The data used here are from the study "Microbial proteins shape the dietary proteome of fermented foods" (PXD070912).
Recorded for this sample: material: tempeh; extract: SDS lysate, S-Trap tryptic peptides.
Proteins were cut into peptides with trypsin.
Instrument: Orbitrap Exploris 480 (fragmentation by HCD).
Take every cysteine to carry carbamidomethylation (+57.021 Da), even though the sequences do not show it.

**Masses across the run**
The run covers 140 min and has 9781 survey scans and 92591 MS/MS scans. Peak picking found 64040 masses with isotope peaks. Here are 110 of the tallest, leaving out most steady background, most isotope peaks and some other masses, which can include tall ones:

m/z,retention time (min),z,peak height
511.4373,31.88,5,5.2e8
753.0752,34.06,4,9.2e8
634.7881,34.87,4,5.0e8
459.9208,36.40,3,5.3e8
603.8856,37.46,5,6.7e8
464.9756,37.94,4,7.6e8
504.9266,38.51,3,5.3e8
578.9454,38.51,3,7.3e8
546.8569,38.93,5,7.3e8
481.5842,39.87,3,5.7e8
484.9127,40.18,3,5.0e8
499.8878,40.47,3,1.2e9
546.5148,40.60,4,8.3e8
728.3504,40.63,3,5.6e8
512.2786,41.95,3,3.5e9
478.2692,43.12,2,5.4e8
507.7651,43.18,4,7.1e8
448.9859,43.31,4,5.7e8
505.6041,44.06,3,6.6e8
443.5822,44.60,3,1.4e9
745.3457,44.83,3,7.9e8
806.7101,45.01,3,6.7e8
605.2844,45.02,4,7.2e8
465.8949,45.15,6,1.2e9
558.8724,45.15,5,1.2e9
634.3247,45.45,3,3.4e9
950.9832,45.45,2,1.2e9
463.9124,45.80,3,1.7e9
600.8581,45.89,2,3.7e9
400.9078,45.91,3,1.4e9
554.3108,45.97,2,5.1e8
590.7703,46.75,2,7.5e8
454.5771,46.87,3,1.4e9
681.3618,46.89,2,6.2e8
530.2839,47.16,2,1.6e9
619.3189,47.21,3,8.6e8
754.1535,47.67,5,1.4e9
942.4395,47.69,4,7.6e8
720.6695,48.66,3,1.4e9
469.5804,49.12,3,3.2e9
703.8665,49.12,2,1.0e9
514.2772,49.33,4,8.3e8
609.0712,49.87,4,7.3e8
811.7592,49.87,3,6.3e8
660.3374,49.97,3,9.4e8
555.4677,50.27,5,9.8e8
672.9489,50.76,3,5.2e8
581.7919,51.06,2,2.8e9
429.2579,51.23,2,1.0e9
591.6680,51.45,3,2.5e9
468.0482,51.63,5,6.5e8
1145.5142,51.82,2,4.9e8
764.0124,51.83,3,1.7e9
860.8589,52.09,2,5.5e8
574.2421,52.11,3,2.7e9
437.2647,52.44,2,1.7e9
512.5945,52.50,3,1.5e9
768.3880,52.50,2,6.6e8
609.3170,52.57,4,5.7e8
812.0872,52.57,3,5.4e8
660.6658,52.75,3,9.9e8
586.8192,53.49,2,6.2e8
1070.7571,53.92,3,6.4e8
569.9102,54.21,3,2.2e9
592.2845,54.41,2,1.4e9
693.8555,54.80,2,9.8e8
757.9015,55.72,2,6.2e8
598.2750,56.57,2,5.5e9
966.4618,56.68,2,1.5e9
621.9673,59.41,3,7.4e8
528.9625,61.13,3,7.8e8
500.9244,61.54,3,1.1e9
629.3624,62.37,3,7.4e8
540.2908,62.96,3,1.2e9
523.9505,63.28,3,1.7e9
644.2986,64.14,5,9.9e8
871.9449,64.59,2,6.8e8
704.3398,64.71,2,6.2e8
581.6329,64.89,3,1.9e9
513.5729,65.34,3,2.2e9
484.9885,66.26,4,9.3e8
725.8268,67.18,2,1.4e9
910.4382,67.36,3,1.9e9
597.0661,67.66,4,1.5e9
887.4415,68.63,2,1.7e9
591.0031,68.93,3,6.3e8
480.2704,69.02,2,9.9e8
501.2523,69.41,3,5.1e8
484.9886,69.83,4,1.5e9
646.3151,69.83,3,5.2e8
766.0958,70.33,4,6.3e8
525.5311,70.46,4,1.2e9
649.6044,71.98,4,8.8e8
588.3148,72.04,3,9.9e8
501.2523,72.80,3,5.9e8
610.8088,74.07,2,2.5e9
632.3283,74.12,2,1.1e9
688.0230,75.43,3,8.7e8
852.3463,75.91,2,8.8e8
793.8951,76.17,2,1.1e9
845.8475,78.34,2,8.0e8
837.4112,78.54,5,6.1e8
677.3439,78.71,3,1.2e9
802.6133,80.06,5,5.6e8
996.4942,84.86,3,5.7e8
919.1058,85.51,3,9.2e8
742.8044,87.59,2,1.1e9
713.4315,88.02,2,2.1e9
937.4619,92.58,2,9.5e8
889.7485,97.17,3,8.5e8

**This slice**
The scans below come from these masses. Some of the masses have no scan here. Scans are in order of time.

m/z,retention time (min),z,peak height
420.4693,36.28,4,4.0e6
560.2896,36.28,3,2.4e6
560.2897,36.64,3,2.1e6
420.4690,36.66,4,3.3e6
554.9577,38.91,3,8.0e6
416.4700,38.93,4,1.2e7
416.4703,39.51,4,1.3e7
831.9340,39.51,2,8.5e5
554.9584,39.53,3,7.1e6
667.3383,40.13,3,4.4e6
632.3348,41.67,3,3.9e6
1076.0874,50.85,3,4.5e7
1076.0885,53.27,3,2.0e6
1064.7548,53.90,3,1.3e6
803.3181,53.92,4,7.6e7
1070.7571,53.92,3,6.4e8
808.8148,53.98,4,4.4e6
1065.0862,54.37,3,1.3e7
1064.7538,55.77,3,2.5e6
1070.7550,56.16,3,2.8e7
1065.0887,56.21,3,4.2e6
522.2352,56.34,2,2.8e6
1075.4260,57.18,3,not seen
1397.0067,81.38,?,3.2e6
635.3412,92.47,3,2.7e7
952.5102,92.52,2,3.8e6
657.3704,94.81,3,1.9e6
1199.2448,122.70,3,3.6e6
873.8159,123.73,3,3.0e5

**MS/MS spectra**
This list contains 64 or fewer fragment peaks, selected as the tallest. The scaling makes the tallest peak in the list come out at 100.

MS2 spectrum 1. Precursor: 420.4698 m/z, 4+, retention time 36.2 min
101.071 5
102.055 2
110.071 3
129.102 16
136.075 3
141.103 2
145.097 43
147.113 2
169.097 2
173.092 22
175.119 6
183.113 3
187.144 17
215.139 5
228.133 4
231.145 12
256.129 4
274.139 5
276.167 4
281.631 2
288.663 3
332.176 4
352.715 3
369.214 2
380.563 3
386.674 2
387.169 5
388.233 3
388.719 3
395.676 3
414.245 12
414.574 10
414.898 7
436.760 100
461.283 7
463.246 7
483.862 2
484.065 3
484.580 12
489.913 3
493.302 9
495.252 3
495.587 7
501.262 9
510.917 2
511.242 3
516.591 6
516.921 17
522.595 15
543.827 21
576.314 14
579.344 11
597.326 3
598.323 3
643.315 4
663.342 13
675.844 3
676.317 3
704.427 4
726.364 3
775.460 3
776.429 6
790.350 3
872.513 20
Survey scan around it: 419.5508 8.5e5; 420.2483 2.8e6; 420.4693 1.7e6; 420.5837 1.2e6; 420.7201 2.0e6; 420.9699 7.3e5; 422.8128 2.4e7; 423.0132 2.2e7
Matches:
1. INTDRGVM(ox)LSDGKTR - 99%
Marked peaks:
175.12: y1
228.13: b2
231.15: y4^2+
276.17: y2
288.66: y5^2+
332.18: y6^2+
388.72: y7^2+
461.28: y4
484.58: y13^3+
522.60: y14^3+
576.31: y5
663.34: y6
675.84: y12^2+
726.36: y13^2+
776.43: y7
Looks chimeric with: TATIPAKLCKR [z=3] - b2 173.09, b3 274.14, y3 463.25, y5 704.43, y6 775.46, y7 872.51

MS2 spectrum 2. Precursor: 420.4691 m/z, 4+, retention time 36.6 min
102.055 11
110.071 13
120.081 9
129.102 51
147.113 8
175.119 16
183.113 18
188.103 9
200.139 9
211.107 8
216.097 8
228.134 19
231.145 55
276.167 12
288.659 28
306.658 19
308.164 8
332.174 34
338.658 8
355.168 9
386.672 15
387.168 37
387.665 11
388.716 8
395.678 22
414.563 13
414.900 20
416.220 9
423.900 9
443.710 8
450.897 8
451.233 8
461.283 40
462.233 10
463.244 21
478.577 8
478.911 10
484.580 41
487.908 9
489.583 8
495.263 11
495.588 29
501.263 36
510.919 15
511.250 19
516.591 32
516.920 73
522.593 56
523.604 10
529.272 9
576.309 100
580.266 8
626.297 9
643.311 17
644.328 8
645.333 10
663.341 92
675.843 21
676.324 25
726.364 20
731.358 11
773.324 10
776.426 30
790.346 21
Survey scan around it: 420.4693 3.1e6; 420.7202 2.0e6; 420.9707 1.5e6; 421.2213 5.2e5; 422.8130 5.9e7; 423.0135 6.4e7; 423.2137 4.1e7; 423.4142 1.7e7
Same precursor as scan 1 and at about the same time. The peaks in common include scan 1's y6, y6^2+, y7, y7^2+, y12^2+, y13^2+, y13^3+ and y14^3+.
Matches:
1. INTDRGVM(ox)LSDGKTR - 99%
Marked peaks:
175.12: y1
188.10: NT-28 internal
200.14: a2
211.11: b2-17
216.10: NT internal
228.13: b2
231.15: y4^2+
276.17: y2
288.66: y5^2+
332.17: y6^2+
388.72: y7^2+
443.71: b8-17^2+
450.90: y12^3+
451.23: y12^3+ isotope
461.28: y4
462.23: y8^2+
484.58: y13^3+
522.59: y14^3+
576.31: y5
645.33: y6-18
663.34: y6
675.84: y12^2+
726.36: y13^2+
776.43: y7

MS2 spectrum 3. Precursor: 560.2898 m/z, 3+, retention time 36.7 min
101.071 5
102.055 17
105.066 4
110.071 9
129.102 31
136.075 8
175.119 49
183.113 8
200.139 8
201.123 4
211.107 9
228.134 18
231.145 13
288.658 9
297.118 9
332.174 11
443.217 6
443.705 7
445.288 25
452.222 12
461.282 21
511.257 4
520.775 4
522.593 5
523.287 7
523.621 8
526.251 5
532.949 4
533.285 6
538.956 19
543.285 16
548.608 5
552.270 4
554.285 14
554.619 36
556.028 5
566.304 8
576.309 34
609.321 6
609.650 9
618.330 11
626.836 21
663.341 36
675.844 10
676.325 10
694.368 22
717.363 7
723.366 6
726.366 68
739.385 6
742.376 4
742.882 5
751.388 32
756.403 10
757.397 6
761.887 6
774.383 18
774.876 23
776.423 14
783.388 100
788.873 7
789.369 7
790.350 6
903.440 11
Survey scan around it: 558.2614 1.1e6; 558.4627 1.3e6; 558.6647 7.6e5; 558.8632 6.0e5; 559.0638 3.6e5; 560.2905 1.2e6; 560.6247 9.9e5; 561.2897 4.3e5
Same neutral mass as scan 2, in a different charge state and at about the same time. Recurring here: that scan's y5, y5^2+, y6, y6^2+, y7, y12^2+, y13^2+ and y14^3+.
Matches:
1. INTDRGVM(ox)LSDGKTR - 99%
Marked peaks:
175.12: y1
183.11: LS-18 internal
200.14: a2
201.12: LS internal
211.11: b2-17
228.13: b2
231.15: y4^2+
288.66: y5^2+
332.17: y6^2+
443.22: b8-18^2+
443.71: b8-17^2+
452.22: b8^2+
461.28: y4
522.59: y14^3+
538.96: precursor-64^3+
554.29: precursor-18^3+
554.62: precursor-17^3+
576.31: y5
609.32: y11-18^2+
618.33: y11^2+
663.34: y6
675.84: y12^2+
694.37: y13-64^2+
717.36: y13-18^2+
726.37: y13^2+
751.39: y14-64^2+
756.40: b7
774.38: y14-18^2+
774.88: y14-17^2+
776.42: y7
783.39: y14^2+
903.44: b8

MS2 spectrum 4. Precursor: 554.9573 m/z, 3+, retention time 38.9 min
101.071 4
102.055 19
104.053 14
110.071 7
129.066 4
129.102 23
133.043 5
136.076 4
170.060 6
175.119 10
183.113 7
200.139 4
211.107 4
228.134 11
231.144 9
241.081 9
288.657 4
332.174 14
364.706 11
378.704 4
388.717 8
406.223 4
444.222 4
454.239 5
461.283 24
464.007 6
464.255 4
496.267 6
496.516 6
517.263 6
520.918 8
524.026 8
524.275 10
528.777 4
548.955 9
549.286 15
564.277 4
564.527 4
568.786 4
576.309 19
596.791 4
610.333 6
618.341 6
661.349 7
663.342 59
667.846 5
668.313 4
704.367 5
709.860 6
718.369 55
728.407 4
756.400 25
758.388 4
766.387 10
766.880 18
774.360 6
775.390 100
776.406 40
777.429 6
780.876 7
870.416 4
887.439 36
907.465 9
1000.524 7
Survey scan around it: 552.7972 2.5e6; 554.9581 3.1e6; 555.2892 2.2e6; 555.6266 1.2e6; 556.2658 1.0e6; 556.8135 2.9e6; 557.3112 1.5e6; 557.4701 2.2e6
Relative to scan 2, the neutral mass is about 16.00 Da lighter. The peaks in common include that scan's y1, y4, y4^2+, y5, y5^2+, y6, y6^2+ and y7^2+. Moved by the same mass, divided by the ion's charge: that scan's y8^2+ to 454.24, y12^2+ to 667.85, y13^2+ to 718.37, y14^3+ to 517.26.
Matches:
1. INTDRGVMLSDGKTR - 99%
Marked peaks:
104.05: imm. M
175.12: y1
200.14: a2
211.11: b2-17
228.13: b2
231.14: y4^2+
288.66: y5^2+
332.17: y6^2+
378.70: b7^2+
388.72: y7^2+
444.22: b8^2+
454.24: y8^2+
461.28: y4
517.26: y14^3+
548.96: precursor-18^3+
549.29: precursor-17^3+
576.31: y5
610.33: y11^2+
663.34: y6
667.85: y12^2+
709.86: y13-17^2+
718.37: y13^2+
728.41: a7
756.40: b7
766.39: y14-18^2+
766.88: y14-17^2+
775.39: y14^2+
870.42: b8-17
887.44: b8
907.47: y8
1000.52: b9

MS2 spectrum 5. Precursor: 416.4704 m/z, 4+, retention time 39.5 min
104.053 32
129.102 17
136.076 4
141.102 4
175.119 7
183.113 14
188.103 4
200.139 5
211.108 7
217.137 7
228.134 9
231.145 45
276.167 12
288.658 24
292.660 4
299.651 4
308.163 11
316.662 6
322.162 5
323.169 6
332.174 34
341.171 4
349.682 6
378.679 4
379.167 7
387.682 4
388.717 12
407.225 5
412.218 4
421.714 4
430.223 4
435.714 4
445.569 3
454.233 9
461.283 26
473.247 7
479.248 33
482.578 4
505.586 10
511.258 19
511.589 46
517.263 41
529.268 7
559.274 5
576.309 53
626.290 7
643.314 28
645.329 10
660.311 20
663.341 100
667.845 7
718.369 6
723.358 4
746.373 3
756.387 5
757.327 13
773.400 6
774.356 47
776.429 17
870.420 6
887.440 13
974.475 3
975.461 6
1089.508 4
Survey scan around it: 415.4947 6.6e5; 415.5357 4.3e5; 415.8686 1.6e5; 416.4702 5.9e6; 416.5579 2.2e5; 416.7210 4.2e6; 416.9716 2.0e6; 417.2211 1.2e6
Same neutral mass as scan 4, at another charge. Shared peaks include scan 4's y5^2+, y6, y6^2+, y7^2+, y8^2+, y12^2+, y13^2+ and y14^3+.
Matches:
1. INTDRGVMLSDGKTR - 99%
Marked peaks:
104.05: imm. M
175.12: y1
200.14: a2
211.11: b2-17
228.13: b2
231.15: y4^2+
276.17: y2
288.66: y5^2+
323.17: y6-18^2+
332.17: y6^2+
388.72: y7^2+
407.23: y11^3+
412.22: precursor-17^4+
435.71: b8-17^2+
445.57: y12^3+
454.23: y8^2+
461.28: y4
479.25: y13^3+
517.26: y14^3+
576.31: y5
645.33: y6-18
663.34: y6
667.85: y12^2+
718.37: y13^2+
776.43: y7
870.42: b8-17
887.44: b8

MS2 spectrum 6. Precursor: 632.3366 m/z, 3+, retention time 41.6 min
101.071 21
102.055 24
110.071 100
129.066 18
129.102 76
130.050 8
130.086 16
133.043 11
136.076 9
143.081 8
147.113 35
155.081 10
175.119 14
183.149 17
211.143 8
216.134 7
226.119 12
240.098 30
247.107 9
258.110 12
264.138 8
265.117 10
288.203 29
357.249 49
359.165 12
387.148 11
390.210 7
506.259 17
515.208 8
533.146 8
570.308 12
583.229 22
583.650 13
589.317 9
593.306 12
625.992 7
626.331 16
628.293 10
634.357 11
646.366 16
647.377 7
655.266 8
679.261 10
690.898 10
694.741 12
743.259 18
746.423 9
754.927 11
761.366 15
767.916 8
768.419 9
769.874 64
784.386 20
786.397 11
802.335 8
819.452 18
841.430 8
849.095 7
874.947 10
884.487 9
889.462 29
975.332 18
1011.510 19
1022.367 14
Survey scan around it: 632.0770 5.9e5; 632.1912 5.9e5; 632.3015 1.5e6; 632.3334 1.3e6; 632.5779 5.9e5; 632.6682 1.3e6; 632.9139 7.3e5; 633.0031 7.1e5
Matches:
1. (ac)-SQEQLKKPQGEQDPIK - 99%
Marked peaks:
101.07: imm. Q
102.06: a1
129.10: y1-18
130.05: b1
130.09: y1-17
147.11: y1
183.15: PI-28 internal
211.14: PI internal
226.12: PQ internal
240.10: b2-18
258.11: b2
357.25: y3
387.15: b3
506.26: y9^2+
515.21: b4
570.31: y10^2+
589.32: y15^3+
626.33: precursor-18^3+
628.29: b5
634.36: y11^2+
655.27: PQGEQD internal
690.90: y12^2+
746.42: y13-17^2+
754.93: y13^2+
761.37: b13-17^2+
769.87: b13^2+
786.40: y7
819.45: y14^2+
874.95: b15^2+
884.49: b7
1011.51: y9

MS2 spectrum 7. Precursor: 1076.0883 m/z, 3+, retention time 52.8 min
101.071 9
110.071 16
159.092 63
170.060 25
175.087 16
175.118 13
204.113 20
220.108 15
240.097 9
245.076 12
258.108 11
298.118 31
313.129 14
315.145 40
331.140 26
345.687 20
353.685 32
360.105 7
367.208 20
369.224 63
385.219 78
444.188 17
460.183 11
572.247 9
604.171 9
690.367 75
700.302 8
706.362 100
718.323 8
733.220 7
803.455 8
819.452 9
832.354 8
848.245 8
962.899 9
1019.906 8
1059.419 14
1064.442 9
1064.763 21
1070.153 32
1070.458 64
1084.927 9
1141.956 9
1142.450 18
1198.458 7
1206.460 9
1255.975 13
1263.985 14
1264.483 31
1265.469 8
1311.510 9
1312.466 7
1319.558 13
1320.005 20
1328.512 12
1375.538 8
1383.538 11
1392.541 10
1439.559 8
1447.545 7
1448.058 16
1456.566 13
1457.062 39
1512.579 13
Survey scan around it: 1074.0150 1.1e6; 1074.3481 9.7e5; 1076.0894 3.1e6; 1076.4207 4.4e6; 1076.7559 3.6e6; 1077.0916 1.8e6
Matches:
1. WQEQQDEDEDEDEDDEDEQIPSHP(ox)PR - 25%
2. WQEQQDEDEDEDEDDEDEQIPSHPP(ox)R - 25%
3. WQEQQDEDEDEDEDDEDEQIP(ox)SHPPR - 15%
4. WQEQQDEDEDEDEDDEDEQIPSH(ox)PPR - 5%
5. other - 30%
These differ only in where the modification sits.
Marked peaks, assuming the first:
101.07: imm. Q
110.07: imm. H
159.09: imm. W
175.12: y1
240.10: QE-18 internal
245.08: DE internal
258.11: QE internal
298.12: b2-17
315.15: b2
353.69: y6^2+
360.11: DED internal
367.21: y3-18
385.22: y3
444.19: b3
572.25: b4
700.30: b5
706.36: y6
718.32: y12^2+
819.45: y7
1019.91: y17^2+
1059.42: b8
1141.96: y19^2+
1142.45: y19^2+ isotope
1206.46: y20^2+
1263.99: y21^2+
1264.48: y21^2+ isotope
1383.54: y23-17^2+
1447.55: y24-18^2+
1448.06: y24-17^2+
1456.57: y24^2+
1457.06: y24^2+ isotope

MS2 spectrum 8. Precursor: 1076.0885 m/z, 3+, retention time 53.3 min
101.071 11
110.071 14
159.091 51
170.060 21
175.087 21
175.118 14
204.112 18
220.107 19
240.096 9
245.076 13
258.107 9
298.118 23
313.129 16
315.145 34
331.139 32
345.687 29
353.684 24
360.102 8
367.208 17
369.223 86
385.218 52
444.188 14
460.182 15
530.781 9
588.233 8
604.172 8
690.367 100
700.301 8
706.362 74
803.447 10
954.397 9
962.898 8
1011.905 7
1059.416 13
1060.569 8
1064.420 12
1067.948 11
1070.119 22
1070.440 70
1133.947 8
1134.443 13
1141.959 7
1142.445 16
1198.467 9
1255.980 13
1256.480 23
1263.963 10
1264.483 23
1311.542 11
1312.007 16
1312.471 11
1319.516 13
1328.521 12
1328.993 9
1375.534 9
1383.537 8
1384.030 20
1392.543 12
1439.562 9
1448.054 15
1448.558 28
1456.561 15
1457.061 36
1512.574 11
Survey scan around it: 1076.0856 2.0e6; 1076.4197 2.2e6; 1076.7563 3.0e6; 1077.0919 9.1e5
Matches:
1. W(ox)QEQQDEDEDEDEDDEDEQIPSHPPR - 40%
2. other - 60%
Marked peaks:
101.07: imm. Q
110.07: imm. H
159.09: imm. W
175.09: a1
175.12: y1
240.10: QE-18 internal
245.08: DE internal
258.11: QE internal
313.13: b2-18
331.14: b2
345.69: y6^2+
360.10: DED internal
369.22: y3
460.18: b3
530.78: y9^2+
588.23: b4
690.37: y6
803.45: y7
954.40: y16^2+
1011.91: y17^2+
1133.95: y19^2+
1134.44: y19^2+ isotope
1198.47: y20^2+
1255.98: y21^2+
1256.48: y21^2+ isotope
1375.53: y23-17^2+
1384.03: y23^2+
1439.56: y24-18^2+
1448.56: y24^2+
1512.57: y25^2+

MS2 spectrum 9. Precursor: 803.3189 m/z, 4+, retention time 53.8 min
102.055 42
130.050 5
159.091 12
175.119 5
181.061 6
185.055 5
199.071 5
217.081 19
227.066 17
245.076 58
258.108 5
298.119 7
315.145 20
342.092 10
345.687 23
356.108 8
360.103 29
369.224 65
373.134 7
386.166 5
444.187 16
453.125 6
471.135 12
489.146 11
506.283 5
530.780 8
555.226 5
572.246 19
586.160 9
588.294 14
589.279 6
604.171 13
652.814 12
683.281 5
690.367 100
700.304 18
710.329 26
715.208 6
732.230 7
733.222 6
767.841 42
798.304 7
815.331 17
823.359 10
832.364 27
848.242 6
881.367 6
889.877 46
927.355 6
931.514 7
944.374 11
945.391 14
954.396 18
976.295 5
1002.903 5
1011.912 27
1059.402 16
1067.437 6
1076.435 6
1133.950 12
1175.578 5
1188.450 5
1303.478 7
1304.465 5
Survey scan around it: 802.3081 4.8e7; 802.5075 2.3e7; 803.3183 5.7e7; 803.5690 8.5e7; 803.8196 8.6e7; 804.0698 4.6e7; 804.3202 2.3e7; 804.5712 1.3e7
Matches:
1. WQEQQDEDEDEDEDDEDEQIPSHPPR - 99%
Marked peaks:
102.06: imm. E
159.09: imm. W
175.12: y1
217.08: DE-28 internal
227.07: DE-18 internal
245.08: DE internal
258.11: QE internal
298.12: b2-17
315.15: b2
342.09: DED-18 internal
345.69: y6^2+
360.10: DED internal
369.22: y3
373.13: QDE internal
386.17: QEQ internal
444.19: b3
489.15: DEDE internal
506.28: y4
530.78: y9^2+
572.25: b4
588.29: y10^2+
652.81: y11^2+
683.28: b5-17
690.37: y6
700.30: b5
710.33: y12^2+
767.84: y13^2+
798.30: b6-17
815.33: b6
823.36: y14-18^2+
832.36: y14^2+
881.37: y15-17^2+
889.88: y15^2+
927.36: b7-17
931.51: y8
944.37: b7
945.39: y16-18^2+
954.40: y16^2+
1002.90: y17-18^2+
1011.91: y17^2+
1059.40: b8
1067.44: y18-18^2+
1076.44: y18^2+
1133.95: y19^2+
1175.58: y10
1188.45: b9
1303.48: b10

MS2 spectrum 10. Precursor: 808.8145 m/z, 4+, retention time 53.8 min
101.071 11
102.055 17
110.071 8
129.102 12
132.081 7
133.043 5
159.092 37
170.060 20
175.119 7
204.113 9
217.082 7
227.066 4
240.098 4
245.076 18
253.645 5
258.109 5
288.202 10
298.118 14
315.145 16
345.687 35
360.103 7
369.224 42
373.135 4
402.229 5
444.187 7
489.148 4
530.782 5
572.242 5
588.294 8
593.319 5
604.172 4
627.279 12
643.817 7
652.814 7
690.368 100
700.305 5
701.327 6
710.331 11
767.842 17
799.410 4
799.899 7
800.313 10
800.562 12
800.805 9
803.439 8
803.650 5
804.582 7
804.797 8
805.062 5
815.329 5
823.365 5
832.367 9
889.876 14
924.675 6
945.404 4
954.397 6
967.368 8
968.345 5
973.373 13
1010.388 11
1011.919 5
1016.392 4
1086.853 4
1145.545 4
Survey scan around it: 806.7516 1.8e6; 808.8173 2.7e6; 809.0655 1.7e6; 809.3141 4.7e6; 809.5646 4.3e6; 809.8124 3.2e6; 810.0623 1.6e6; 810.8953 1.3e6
Against scan 9, this peptide measures about 21.98 Da heavier. The peaks in common include that scan's y10^2+, y11^2+, y12^2+, y13^2+, y14^2+, y15^2+, y16^2+ and y17^2+.
Matches:
1. WQEQQDEDEDEDEDDEDEQIPSHPPR with a sodium ion in place of a proton (+21.982 Da) (unlocalised) - 90%
Marked peaks:
101.07: imm. Q
102.06: imm. E
110.07: imm. H
159.09: imm. W
175.12: y1
217.08: DE-28 internal
227.07: DE-18 internal
240.10: QE-18 internal
245.08: DE internal
253.65: y4^2+
258.11: QE internal
298.12: b2-17
315.15: b2
345.69: y6^2+
360.10: DED internal
369.22: y3
373.14: QDE internal
402.23: y7^2+
444.19: b3
489.15: DEDE internal
530.78: y9^2+
572.24: b4
588.29: y10^2+
593.32: y5
643.82: y11-18^2+
652.81: y11^2+
690.37: y6
700.31: b5
701.33: y12-18^2+
710.33: y12^2+
767.84: y13^2+
815.33: b6
823.37: y14-18^2+
832.37: y14^2+
889.88: y15^2+
954.40: y16^2+
973.37: y24^3+
1011.92: y17^2+

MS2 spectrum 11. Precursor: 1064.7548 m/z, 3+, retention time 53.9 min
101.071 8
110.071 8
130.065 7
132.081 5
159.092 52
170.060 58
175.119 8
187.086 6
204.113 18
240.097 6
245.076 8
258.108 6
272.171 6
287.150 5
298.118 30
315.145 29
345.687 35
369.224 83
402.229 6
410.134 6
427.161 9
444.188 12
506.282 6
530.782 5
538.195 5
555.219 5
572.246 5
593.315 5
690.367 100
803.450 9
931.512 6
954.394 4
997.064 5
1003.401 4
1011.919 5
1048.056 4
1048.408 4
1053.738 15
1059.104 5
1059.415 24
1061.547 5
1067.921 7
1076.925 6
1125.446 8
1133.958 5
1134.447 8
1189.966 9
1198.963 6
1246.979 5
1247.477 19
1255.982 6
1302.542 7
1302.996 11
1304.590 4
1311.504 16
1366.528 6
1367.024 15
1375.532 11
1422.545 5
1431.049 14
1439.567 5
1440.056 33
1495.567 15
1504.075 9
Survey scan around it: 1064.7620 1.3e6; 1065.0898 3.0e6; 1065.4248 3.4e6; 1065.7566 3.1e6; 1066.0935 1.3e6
Matches: not identified

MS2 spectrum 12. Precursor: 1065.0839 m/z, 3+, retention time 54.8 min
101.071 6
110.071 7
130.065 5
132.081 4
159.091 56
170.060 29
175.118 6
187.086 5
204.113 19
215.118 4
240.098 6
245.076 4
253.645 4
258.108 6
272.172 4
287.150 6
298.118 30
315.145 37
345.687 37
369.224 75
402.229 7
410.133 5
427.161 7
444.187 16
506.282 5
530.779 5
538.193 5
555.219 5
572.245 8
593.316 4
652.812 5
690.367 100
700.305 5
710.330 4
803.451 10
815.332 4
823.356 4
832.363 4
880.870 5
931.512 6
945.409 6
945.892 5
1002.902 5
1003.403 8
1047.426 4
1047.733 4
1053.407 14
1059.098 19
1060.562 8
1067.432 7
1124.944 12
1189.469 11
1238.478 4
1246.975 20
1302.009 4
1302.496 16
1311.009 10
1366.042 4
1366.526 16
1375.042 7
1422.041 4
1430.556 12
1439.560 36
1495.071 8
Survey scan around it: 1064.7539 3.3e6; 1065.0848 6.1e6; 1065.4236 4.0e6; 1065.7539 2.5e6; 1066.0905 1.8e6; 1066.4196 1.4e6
Matches: none found

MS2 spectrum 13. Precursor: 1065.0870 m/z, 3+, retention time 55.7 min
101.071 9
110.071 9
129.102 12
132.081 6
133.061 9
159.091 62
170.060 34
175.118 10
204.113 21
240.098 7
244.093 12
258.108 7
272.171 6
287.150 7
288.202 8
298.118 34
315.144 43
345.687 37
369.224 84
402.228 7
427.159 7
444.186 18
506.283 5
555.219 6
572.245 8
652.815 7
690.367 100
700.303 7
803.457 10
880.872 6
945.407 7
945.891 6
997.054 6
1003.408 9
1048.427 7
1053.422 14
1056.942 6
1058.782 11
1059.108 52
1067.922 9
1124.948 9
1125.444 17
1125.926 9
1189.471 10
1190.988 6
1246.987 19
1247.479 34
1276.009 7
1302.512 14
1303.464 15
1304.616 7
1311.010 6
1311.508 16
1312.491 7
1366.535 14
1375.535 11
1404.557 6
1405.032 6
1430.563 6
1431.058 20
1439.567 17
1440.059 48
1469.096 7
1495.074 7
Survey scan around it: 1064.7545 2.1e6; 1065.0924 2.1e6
Matches: no reliable match

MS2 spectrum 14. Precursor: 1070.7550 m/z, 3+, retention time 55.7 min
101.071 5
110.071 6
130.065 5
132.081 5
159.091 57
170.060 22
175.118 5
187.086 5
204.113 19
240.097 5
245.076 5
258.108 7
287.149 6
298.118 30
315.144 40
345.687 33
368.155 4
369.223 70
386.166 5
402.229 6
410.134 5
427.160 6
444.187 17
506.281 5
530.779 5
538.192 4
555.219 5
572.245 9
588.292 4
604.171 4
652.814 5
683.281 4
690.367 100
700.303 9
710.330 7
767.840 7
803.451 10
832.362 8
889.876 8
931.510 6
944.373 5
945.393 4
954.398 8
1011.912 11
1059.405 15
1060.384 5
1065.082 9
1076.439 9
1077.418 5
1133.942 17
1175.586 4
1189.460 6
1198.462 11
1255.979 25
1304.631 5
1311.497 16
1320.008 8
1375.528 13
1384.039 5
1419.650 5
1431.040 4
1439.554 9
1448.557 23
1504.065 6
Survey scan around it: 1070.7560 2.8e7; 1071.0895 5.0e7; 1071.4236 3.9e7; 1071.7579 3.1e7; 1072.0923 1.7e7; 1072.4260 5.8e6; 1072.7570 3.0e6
Same neutral mass as scan 9, in a different charge state, but 2 min later. Shared peaks include scan 9's y12^2+, y13^2+, y14^2+, y15^2+, y16^2+, y17^2+, y18^2+ and y19^2+.
Matches:
1. WQEQQDEDEDEDEDDEDEQIPSHPPR - 99%
Marked peaks:
101.07: imm. Q
110.07: imm. H
159.09: imm. W
175.12: y1
240.10: QE-18 internal
245.08: DE internal
258.11: QE internal
287.15: a2
298.12: b2-17
315.14: b2
345.69: y6^2+
368.16: QEQ-18 internal
369.22: y3
386.17: QEQ internal
402.23: y7^2+
427.16: b3-17
444.19: b3
506.28: y4
530.78: y9^2+
555.22: b4-17
572.25: b4
588.29: y10^2+
652.81: y11^2+
683.28: b5-17
690.37: y6
700.30: b5
710.33: y12^2+
767.84: y13^2+
803.45: y7
832.36: y14^2+
889.88: y15^2+
931.51: y8
944.37: b7
945.39: y16-18^2+
954.40: y16^2+
1011.91: y17^2+
1059.41: b8
1065.08: precursor-17^3+
1076.44: y18^2+
1133.94: y19^2+
1175.59: y10
1189.46: y20-18^2+
1198.46: y20^2+
1255.98: y21^2+
1304.63: y11
1311.50: y22-17^2+
1320.01: y22^2+
1375.53: y23-17^2+
1384.04: y23^2+
1419.65: y12
1439.55: y24-18^2+
1448.56: y24^2+
1504.07: y25-17^2+

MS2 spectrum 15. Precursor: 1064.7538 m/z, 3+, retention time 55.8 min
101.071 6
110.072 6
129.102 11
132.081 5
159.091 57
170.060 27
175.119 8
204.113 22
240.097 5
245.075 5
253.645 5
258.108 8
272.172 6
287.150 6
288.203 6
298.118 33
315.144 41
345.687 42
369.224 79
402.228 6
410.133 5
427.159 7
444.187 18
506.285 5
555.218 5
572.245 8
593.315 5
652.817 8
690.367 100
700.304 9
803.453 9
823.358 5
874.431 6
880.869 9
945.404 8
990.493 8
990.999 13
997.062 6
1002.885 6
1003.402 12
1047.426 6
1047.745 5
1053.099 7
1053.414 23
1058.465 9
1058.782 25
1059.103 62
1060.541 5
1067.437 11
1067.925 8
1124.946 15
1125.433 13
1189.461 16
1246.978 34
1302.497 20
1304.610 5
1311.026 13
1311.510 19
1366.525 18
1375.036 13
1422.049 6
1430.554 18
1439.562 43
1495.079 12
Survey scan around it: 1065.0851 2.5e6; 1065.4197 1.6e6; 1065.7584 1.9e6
Matches:
1. WQEQQDEDEDEDE(-h2o)DDEDEQIPSHPPR - 35%
2. WQEQQDEDEDEDED(-h2o)DEDEQIPSHPPR - 25%
3. WQEQQDEDEDEDEDD(-h2o)EDEQIPSHPPR - 25%
4. other - 15%
These differ only in where the modification sits.
Marked peaks, assuming the first:
101.07: imm. Q
110.07: imm. H
159.09: imm. W
175.12: y1
240.10: QE-18 internal
245.08: DE internal
253.65: y4^2+
258.11: QE internal
272.17: y2
287.15: a2
298.12: b2-17
315.14: b2
345.69: y6^2+
369.22: y3
402.23: y7^2+
427.16: b3-17
444.19: b3
506.29: y4
555.22: b4-17
572.25: b4
593.32: y5
652.82: y11^2+
690.37: y6
700.30: b5
803.45: y7
823.36: y14^2+
880.87: y15^2+
945.40: y16^2+
1060.54: y9
1067.44: y18^2+
1124.95: y19^2+
1189.46: y20^2+
1246.98: y21^2+
1302.50: y22-17^2+
1304.61: y11
1366.53: y23-17^2+
1375.04: y23^2+
1430.55: y24-18^2+
1439.56: y24^2+
1495.08: y25-17^2+

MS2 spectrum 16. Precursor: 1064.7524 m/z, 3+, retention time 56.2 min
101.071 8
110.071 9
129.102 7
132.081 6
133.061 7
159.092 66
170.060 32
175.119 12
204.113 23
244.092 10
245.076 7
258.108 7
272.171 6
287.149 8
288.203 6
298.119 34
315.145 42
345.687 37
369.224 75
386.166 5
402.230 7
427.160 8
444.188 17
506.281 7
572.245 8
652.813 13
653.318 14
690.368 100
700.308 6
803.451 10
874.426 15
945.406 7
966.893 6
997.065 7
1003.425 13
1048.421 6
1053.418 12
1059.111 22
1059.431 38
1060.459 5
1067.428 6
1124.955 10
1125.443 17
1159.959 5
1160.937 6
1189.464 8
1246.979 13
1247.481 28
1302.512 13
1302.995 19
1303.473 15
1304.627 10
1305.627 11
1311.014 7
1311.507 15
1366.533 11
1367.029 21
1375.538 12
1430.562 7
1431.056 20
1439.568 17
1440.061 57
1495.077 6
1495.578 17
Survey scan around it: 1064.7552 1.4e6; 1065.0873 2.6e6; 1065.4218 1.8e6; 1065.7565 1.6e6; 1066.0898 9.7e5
Matches:
1. WQEQQDEDEDE(-h2o)DEDDEDEQIPSHPPR - 20%
2. WQEQQDEDEDEDE(-h2o)DDEDEQIPSHPPR - 20%
3. WQEQQDEDEDED(-h2o)EDDEDEQIPSHPPR - 15%
4. WQEQQDEDEDEDED(-h2o)DEDEQIPSHPPR - 15%
5. other - 30%
These differ only in where the modification sits.
Marked peaks, assuming the first:
101.07: imm. Q
110.07: imm. H
159.09: imm. W
175.12: y1
244.09: QD internal
245.08: DE internal
258.11: QE internal
272.17: y2
287.15: a2
298.12: b2-17
315.15: b2
345.69: y6^2+
369.22: y3
386.17: QEQ internal
402.23: y7^2+
427.16: b3-17
444.19: b3
506.28: y4
572.25: b4
652.81: y11^2+
653.32: y11^2+ isotope
690.37: y6
700.31: b5
803.45: y7
1067.43: y18^2+
1189.46: y20^2+
1246.98: y21^2+
1247.48: y21^2+ isotope
1303.47: b10
1304.63: y11
1305.63: y11 isotope
1311.01: y22^2+
1311.51: y22^2+ isotope
1366.53: y23-17^2+
1367.03: y23-17^2+ isotope
1430.56: y24-18^2+
1431.06: y24-17^2+
1439.57: y24^2+
1440.06: y24^2+ isotope
1495.08: y25-17^2+
1495.58: y25-17^2+ isotope

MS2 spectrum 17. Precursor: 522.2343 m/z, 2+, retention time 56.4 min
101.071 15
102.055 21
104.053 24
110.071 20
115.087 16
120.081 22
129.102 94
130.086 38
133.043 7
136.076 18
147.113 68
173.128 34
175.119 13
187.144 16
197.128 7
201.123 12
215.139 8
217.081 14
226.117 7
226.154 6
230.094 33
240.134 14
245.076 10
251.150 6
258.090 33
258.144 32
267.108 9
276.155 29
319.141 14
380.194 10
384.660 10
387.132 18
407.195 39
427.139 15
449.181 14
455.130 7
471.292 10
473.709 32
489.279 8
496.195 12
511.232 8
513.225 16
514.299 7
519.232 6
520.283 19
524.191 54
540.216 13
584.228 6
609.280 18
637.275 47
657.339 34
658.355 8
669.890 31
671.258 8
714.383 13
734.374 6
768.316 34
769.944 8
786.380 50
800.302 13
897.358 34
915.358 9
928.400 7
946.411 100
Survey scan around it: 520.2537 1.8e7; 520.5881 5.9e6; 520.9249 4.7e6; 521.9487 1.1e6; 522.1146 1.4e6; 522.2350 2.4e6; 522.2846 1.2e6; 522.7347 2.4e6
Matches:
1. PCEHIMEK - 99%
Marked peaks:
102.06: imm. E
104.05: imm. M
110.07: imm. H
129.10: y1-18
130.09: y1-17
133.04: imm. C(cam)
147.11: y1
230.09: a2
251.15: HI internal
258.09: b2
258.14: y2-18
267.11: EH internal
276.16: y2
319.14: b5^2+
380.19: EHI internal
384.66: b6^2+
387.13: b3
407.20: y3
427.14: CEH internal
449.18: b7^2+
473.71: y7^2+
496.20: a4
511.23: EHIM internal
513.23: precursor-18^2+
520.28: y4
524.19: b4
609.28: a5
637.28: b5
657.34: y5
768.32: b6
786.38: y6
897.36: b7
928.40: y7-18
946.41: y7

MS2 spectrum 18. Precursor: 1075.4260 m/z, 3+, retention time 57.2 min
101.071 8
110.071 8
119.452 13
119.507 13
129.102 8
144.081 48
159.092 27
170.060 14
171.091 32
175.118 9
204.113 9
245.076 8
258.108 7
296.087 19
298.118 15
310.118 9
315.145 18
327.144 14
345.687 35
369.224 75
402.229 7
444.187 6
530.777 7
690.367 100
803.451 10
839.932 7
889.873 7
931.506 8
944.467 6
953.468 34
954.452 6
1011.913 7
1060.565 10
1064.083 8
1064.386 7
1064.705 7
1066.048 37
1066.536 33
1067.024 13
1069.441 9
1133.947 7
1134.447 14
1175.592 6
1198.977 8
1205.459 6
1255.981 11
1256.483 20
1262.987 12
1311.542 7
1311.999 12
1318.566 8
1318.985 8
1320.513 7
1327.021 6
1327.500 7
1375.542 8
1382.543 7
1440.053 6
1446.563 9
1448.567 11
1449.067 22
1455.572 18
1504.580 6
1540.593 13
Matches: not identified

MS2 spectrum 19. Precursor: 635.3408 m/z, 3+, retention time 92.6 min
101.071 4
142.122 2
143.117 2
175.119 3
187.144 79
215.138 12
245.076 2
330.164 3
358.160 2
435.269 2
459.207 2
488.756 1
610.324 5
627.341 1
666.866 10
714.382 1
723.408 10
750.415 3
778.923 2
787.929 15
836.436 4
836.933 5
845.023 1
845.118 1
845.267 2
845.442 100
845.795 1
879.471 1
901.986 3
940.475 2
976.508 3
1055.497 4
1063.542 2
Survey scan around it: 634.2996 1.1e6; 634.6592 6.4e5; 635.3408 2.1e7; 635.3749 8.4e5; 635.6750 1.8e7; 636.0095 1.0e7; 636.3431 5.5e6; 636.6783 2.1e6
Matches:
1. TIDELLRSPEDSIIFR - 99%
Marked peaks:
175.12: y1
187.14: a2
215.14: b2
245.08: DE internal
330.16: b3
358.16: IDE internal
435.27: y3
459.21: b4
488.76: y8^2+
610.32: y10^2+
666.87: y11^2+
723.41: y12^2+
750.42: y6
778.92: y13-18^2+
787.93: y13^2+
836.44: y14-18^2+
836.93: y14-17^2+
845.44: y14^2+
901.99: y15^2+
976.51: y8
1063.54: y9

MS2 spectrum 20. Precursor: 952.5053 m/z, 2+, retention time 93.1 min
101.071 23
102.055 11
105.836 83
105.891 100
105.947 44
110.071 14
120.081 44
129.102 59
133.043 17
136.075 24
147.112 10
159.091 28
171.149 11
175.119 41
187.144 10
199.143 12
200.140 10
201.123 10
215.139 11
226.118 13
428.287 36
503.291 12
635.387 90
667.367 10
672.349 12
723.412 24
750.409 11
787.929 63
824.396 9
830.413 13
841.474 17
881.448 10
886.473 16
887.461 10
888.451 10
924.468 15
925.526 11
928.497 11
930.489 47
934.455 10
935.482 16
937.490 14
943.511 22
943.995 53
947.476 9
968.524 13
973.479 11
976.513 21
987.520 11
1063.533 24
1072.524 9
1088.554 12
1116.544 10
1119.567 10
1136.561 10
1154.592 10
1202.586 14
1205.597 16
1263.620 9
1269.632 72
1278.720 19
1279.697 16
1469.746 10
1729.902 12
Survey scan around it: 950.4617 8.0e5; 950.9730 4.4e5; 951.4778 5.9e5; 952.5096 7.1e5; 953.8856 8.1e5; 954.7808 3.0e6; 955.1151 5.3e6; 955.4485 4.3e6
Same neutral mass as scan 19, in a different charge state. Shared peaks include scan 19's b2, y1, y6, y8, y9, y12^2+ and y13^2+.
Matches:
1. TIDELLRSPEDSIIFR - 99%
Marked peaks:
102.06: imm. E
120.08: imm. F
175.12: y1
187.14: a2
215.14: b2
635.39: y5
667.37: b6-18
723.41: y12^2+
750.41: y6
787.93: y13^2+
841.47: b7
928.50: b8
943.51: precursor-18^2+
944.00: precursor-17^2+
976.51: y8
1063.53: y9
1154.59: b10
1269.63: b11
1469.75: b13
1729.90: b15

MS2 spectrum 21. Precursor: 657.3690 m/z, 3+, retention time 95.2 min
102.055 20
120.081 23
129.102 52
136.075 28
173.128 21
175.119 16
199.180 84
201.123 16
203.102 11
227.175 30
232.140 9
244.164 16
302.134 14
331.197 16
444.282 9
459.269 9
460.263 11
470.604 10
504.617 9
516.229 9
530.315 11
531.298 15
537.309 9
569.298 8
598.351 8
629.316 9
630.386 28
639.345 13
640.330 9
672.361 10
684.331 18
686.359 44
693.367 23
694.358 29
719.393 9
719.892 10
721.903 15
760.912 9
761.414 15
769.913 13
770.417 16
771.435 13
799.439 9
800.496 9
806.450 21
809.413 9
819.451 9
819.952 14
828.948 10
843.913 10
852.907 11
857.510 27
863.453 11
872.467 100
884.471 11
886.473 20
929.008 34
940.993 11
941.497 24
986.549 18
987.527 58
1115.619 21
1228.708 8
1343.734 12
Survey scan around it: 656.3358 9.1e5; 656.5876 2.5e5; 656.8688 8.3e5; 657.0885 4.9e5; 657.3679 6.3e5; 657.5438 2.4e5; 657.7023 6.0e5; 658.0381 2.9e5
Matches:
1. ILSDVVDLKTSLPEWVR - 99%
Marked peaks:
102.06: imm. E
173.13: LS-28 internal
175.12: y1
199.18: a2
201.12: LS internal
227.18: b2
302.13: SDV internal
460.26: y3
672.36: y11^2+
686.36: y5
721.90: y12^2+
771.44: y13^2+
799.44: y6
819.95: y14-18^2+
828.95: y14^2+
863.45: y15-18^2+
872.47: y15^2+
886.47: y7
929.01: y16^2+
987.53: y8
1115.62: y9
1228.71: y10
1343.73: y11

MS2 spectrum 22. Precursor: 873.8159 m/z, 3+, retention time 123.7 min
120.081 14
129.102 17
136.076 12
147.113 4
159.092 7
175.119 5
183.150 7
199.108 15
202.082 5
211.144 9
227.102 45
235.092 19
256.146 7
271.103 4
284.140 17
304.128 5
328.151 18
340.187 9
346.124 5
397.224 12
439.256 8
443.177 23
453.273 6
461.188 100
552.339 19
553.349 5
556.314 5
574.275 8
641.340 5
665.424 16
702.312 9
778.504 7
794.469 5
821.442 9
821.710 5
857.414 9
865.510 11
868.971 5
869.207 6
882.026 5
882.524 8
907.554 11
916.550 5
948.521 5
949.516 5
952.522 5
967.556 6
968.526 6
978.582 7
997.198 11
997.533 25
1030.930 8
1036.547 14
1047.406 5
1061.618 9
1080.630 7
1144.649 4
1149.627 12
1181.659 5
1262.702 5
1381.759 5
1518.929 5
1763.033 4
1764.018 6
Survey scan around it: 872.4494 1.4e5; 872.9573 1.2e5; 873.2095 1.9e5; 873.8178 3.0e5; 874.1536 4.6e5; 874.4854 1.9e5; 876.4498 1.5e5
Matches:
1. IPIEVLLEATKPTLPFPWLPETD - 99%
Marked peaks:
120.08: imm. F
159.09: imm. W
183.15: a2
199.11: PT internal
211.14: b2
227.10: PE internal
235.09: y2
256.15: PW-28 internal
284.14: PW internal
328.15: PET internal
340.19: PIE internal
346.12: y3-18
397.22: PWL internal
439.26: PIEV internal
443.18: y4-18
453.27: b4
461.19: y4
552.34: b5
556.31: PTLPF internal
574.28: y5
665.42: b6
778.50: b7
821.44: y14^2+
857.41: y7
882.03: b16^2+
882.52: b16^2+ isotope
907.55: b8
978.58: b9
1061.62: b10-18
1518.93: b14
1763.03: b16

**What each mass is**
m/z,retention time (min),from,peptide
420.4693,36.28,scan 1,INTDRGVM(ox)LSDGKTR
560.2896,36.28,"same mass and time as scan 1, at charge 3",INTDRGVM(ox)LSDGKTR
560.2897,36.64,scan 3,INTDRGVM(ox)LSDGKTR
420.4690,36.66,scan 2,INTDRGVM(ox)LSDGKTR
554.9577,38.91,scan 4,INTDRGVMLSDGKTR
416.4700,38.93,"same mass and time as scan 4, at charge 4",INTDRGVMLSDGKTR
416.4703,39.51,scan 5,INTDRGVMLSDGKTR
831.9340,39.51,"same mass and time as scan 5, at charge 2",INTDRGVMLSDGKTR
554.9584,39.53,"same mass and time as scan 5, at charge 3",INTDRGVMLSDGKTR
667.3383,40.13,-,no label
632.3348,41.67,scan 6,(ac)-SQEQLKKPQGEQDPIK
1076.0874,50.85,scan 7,WQEQQDEDEDEDEDDEDEQIPSHP(ox)PR (only a guess)
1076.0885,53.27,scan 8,W(ox)QEQQDEDEDEDEDDEDEQIPSHPPR (only a guess)
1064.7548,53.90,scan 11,no label
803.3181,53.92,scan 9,WQEQQDEDEDEDEDDEDEQIPSHPPR
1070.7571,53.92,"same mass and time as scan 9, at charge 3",WQEQQDEDEDEDEDDEDEQIPSHPPR
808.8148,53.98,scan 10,"WQEQQDEDEDEDEDDEDEQIPSHPPR, carrying a sodium ion in place of a proton (+21.982 Da) at an undetermined site"
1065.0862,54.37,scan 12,no label
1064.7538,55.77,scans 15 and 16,WQEQQDEDEDEDE(-h2o)DDEDEQIPSHPPR (only a guess)
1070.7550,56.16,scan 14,WQEQQDEDEDEDEDDEDEQIPSHPPR
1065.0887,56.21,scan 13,no label
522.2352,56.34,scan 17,PCEHIMEK
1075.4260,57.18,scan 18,no label
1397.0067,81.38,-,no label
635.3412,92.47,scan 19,TIDELLRSPEDSIIFR
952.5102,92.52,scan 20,TIDELLRSPEDSIIFR
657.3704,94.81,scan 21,ILSDVVDLKTSLPEWVR
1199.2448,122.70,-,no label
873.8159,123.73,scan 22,IPIEVLLEATKPTLPFPWLPETD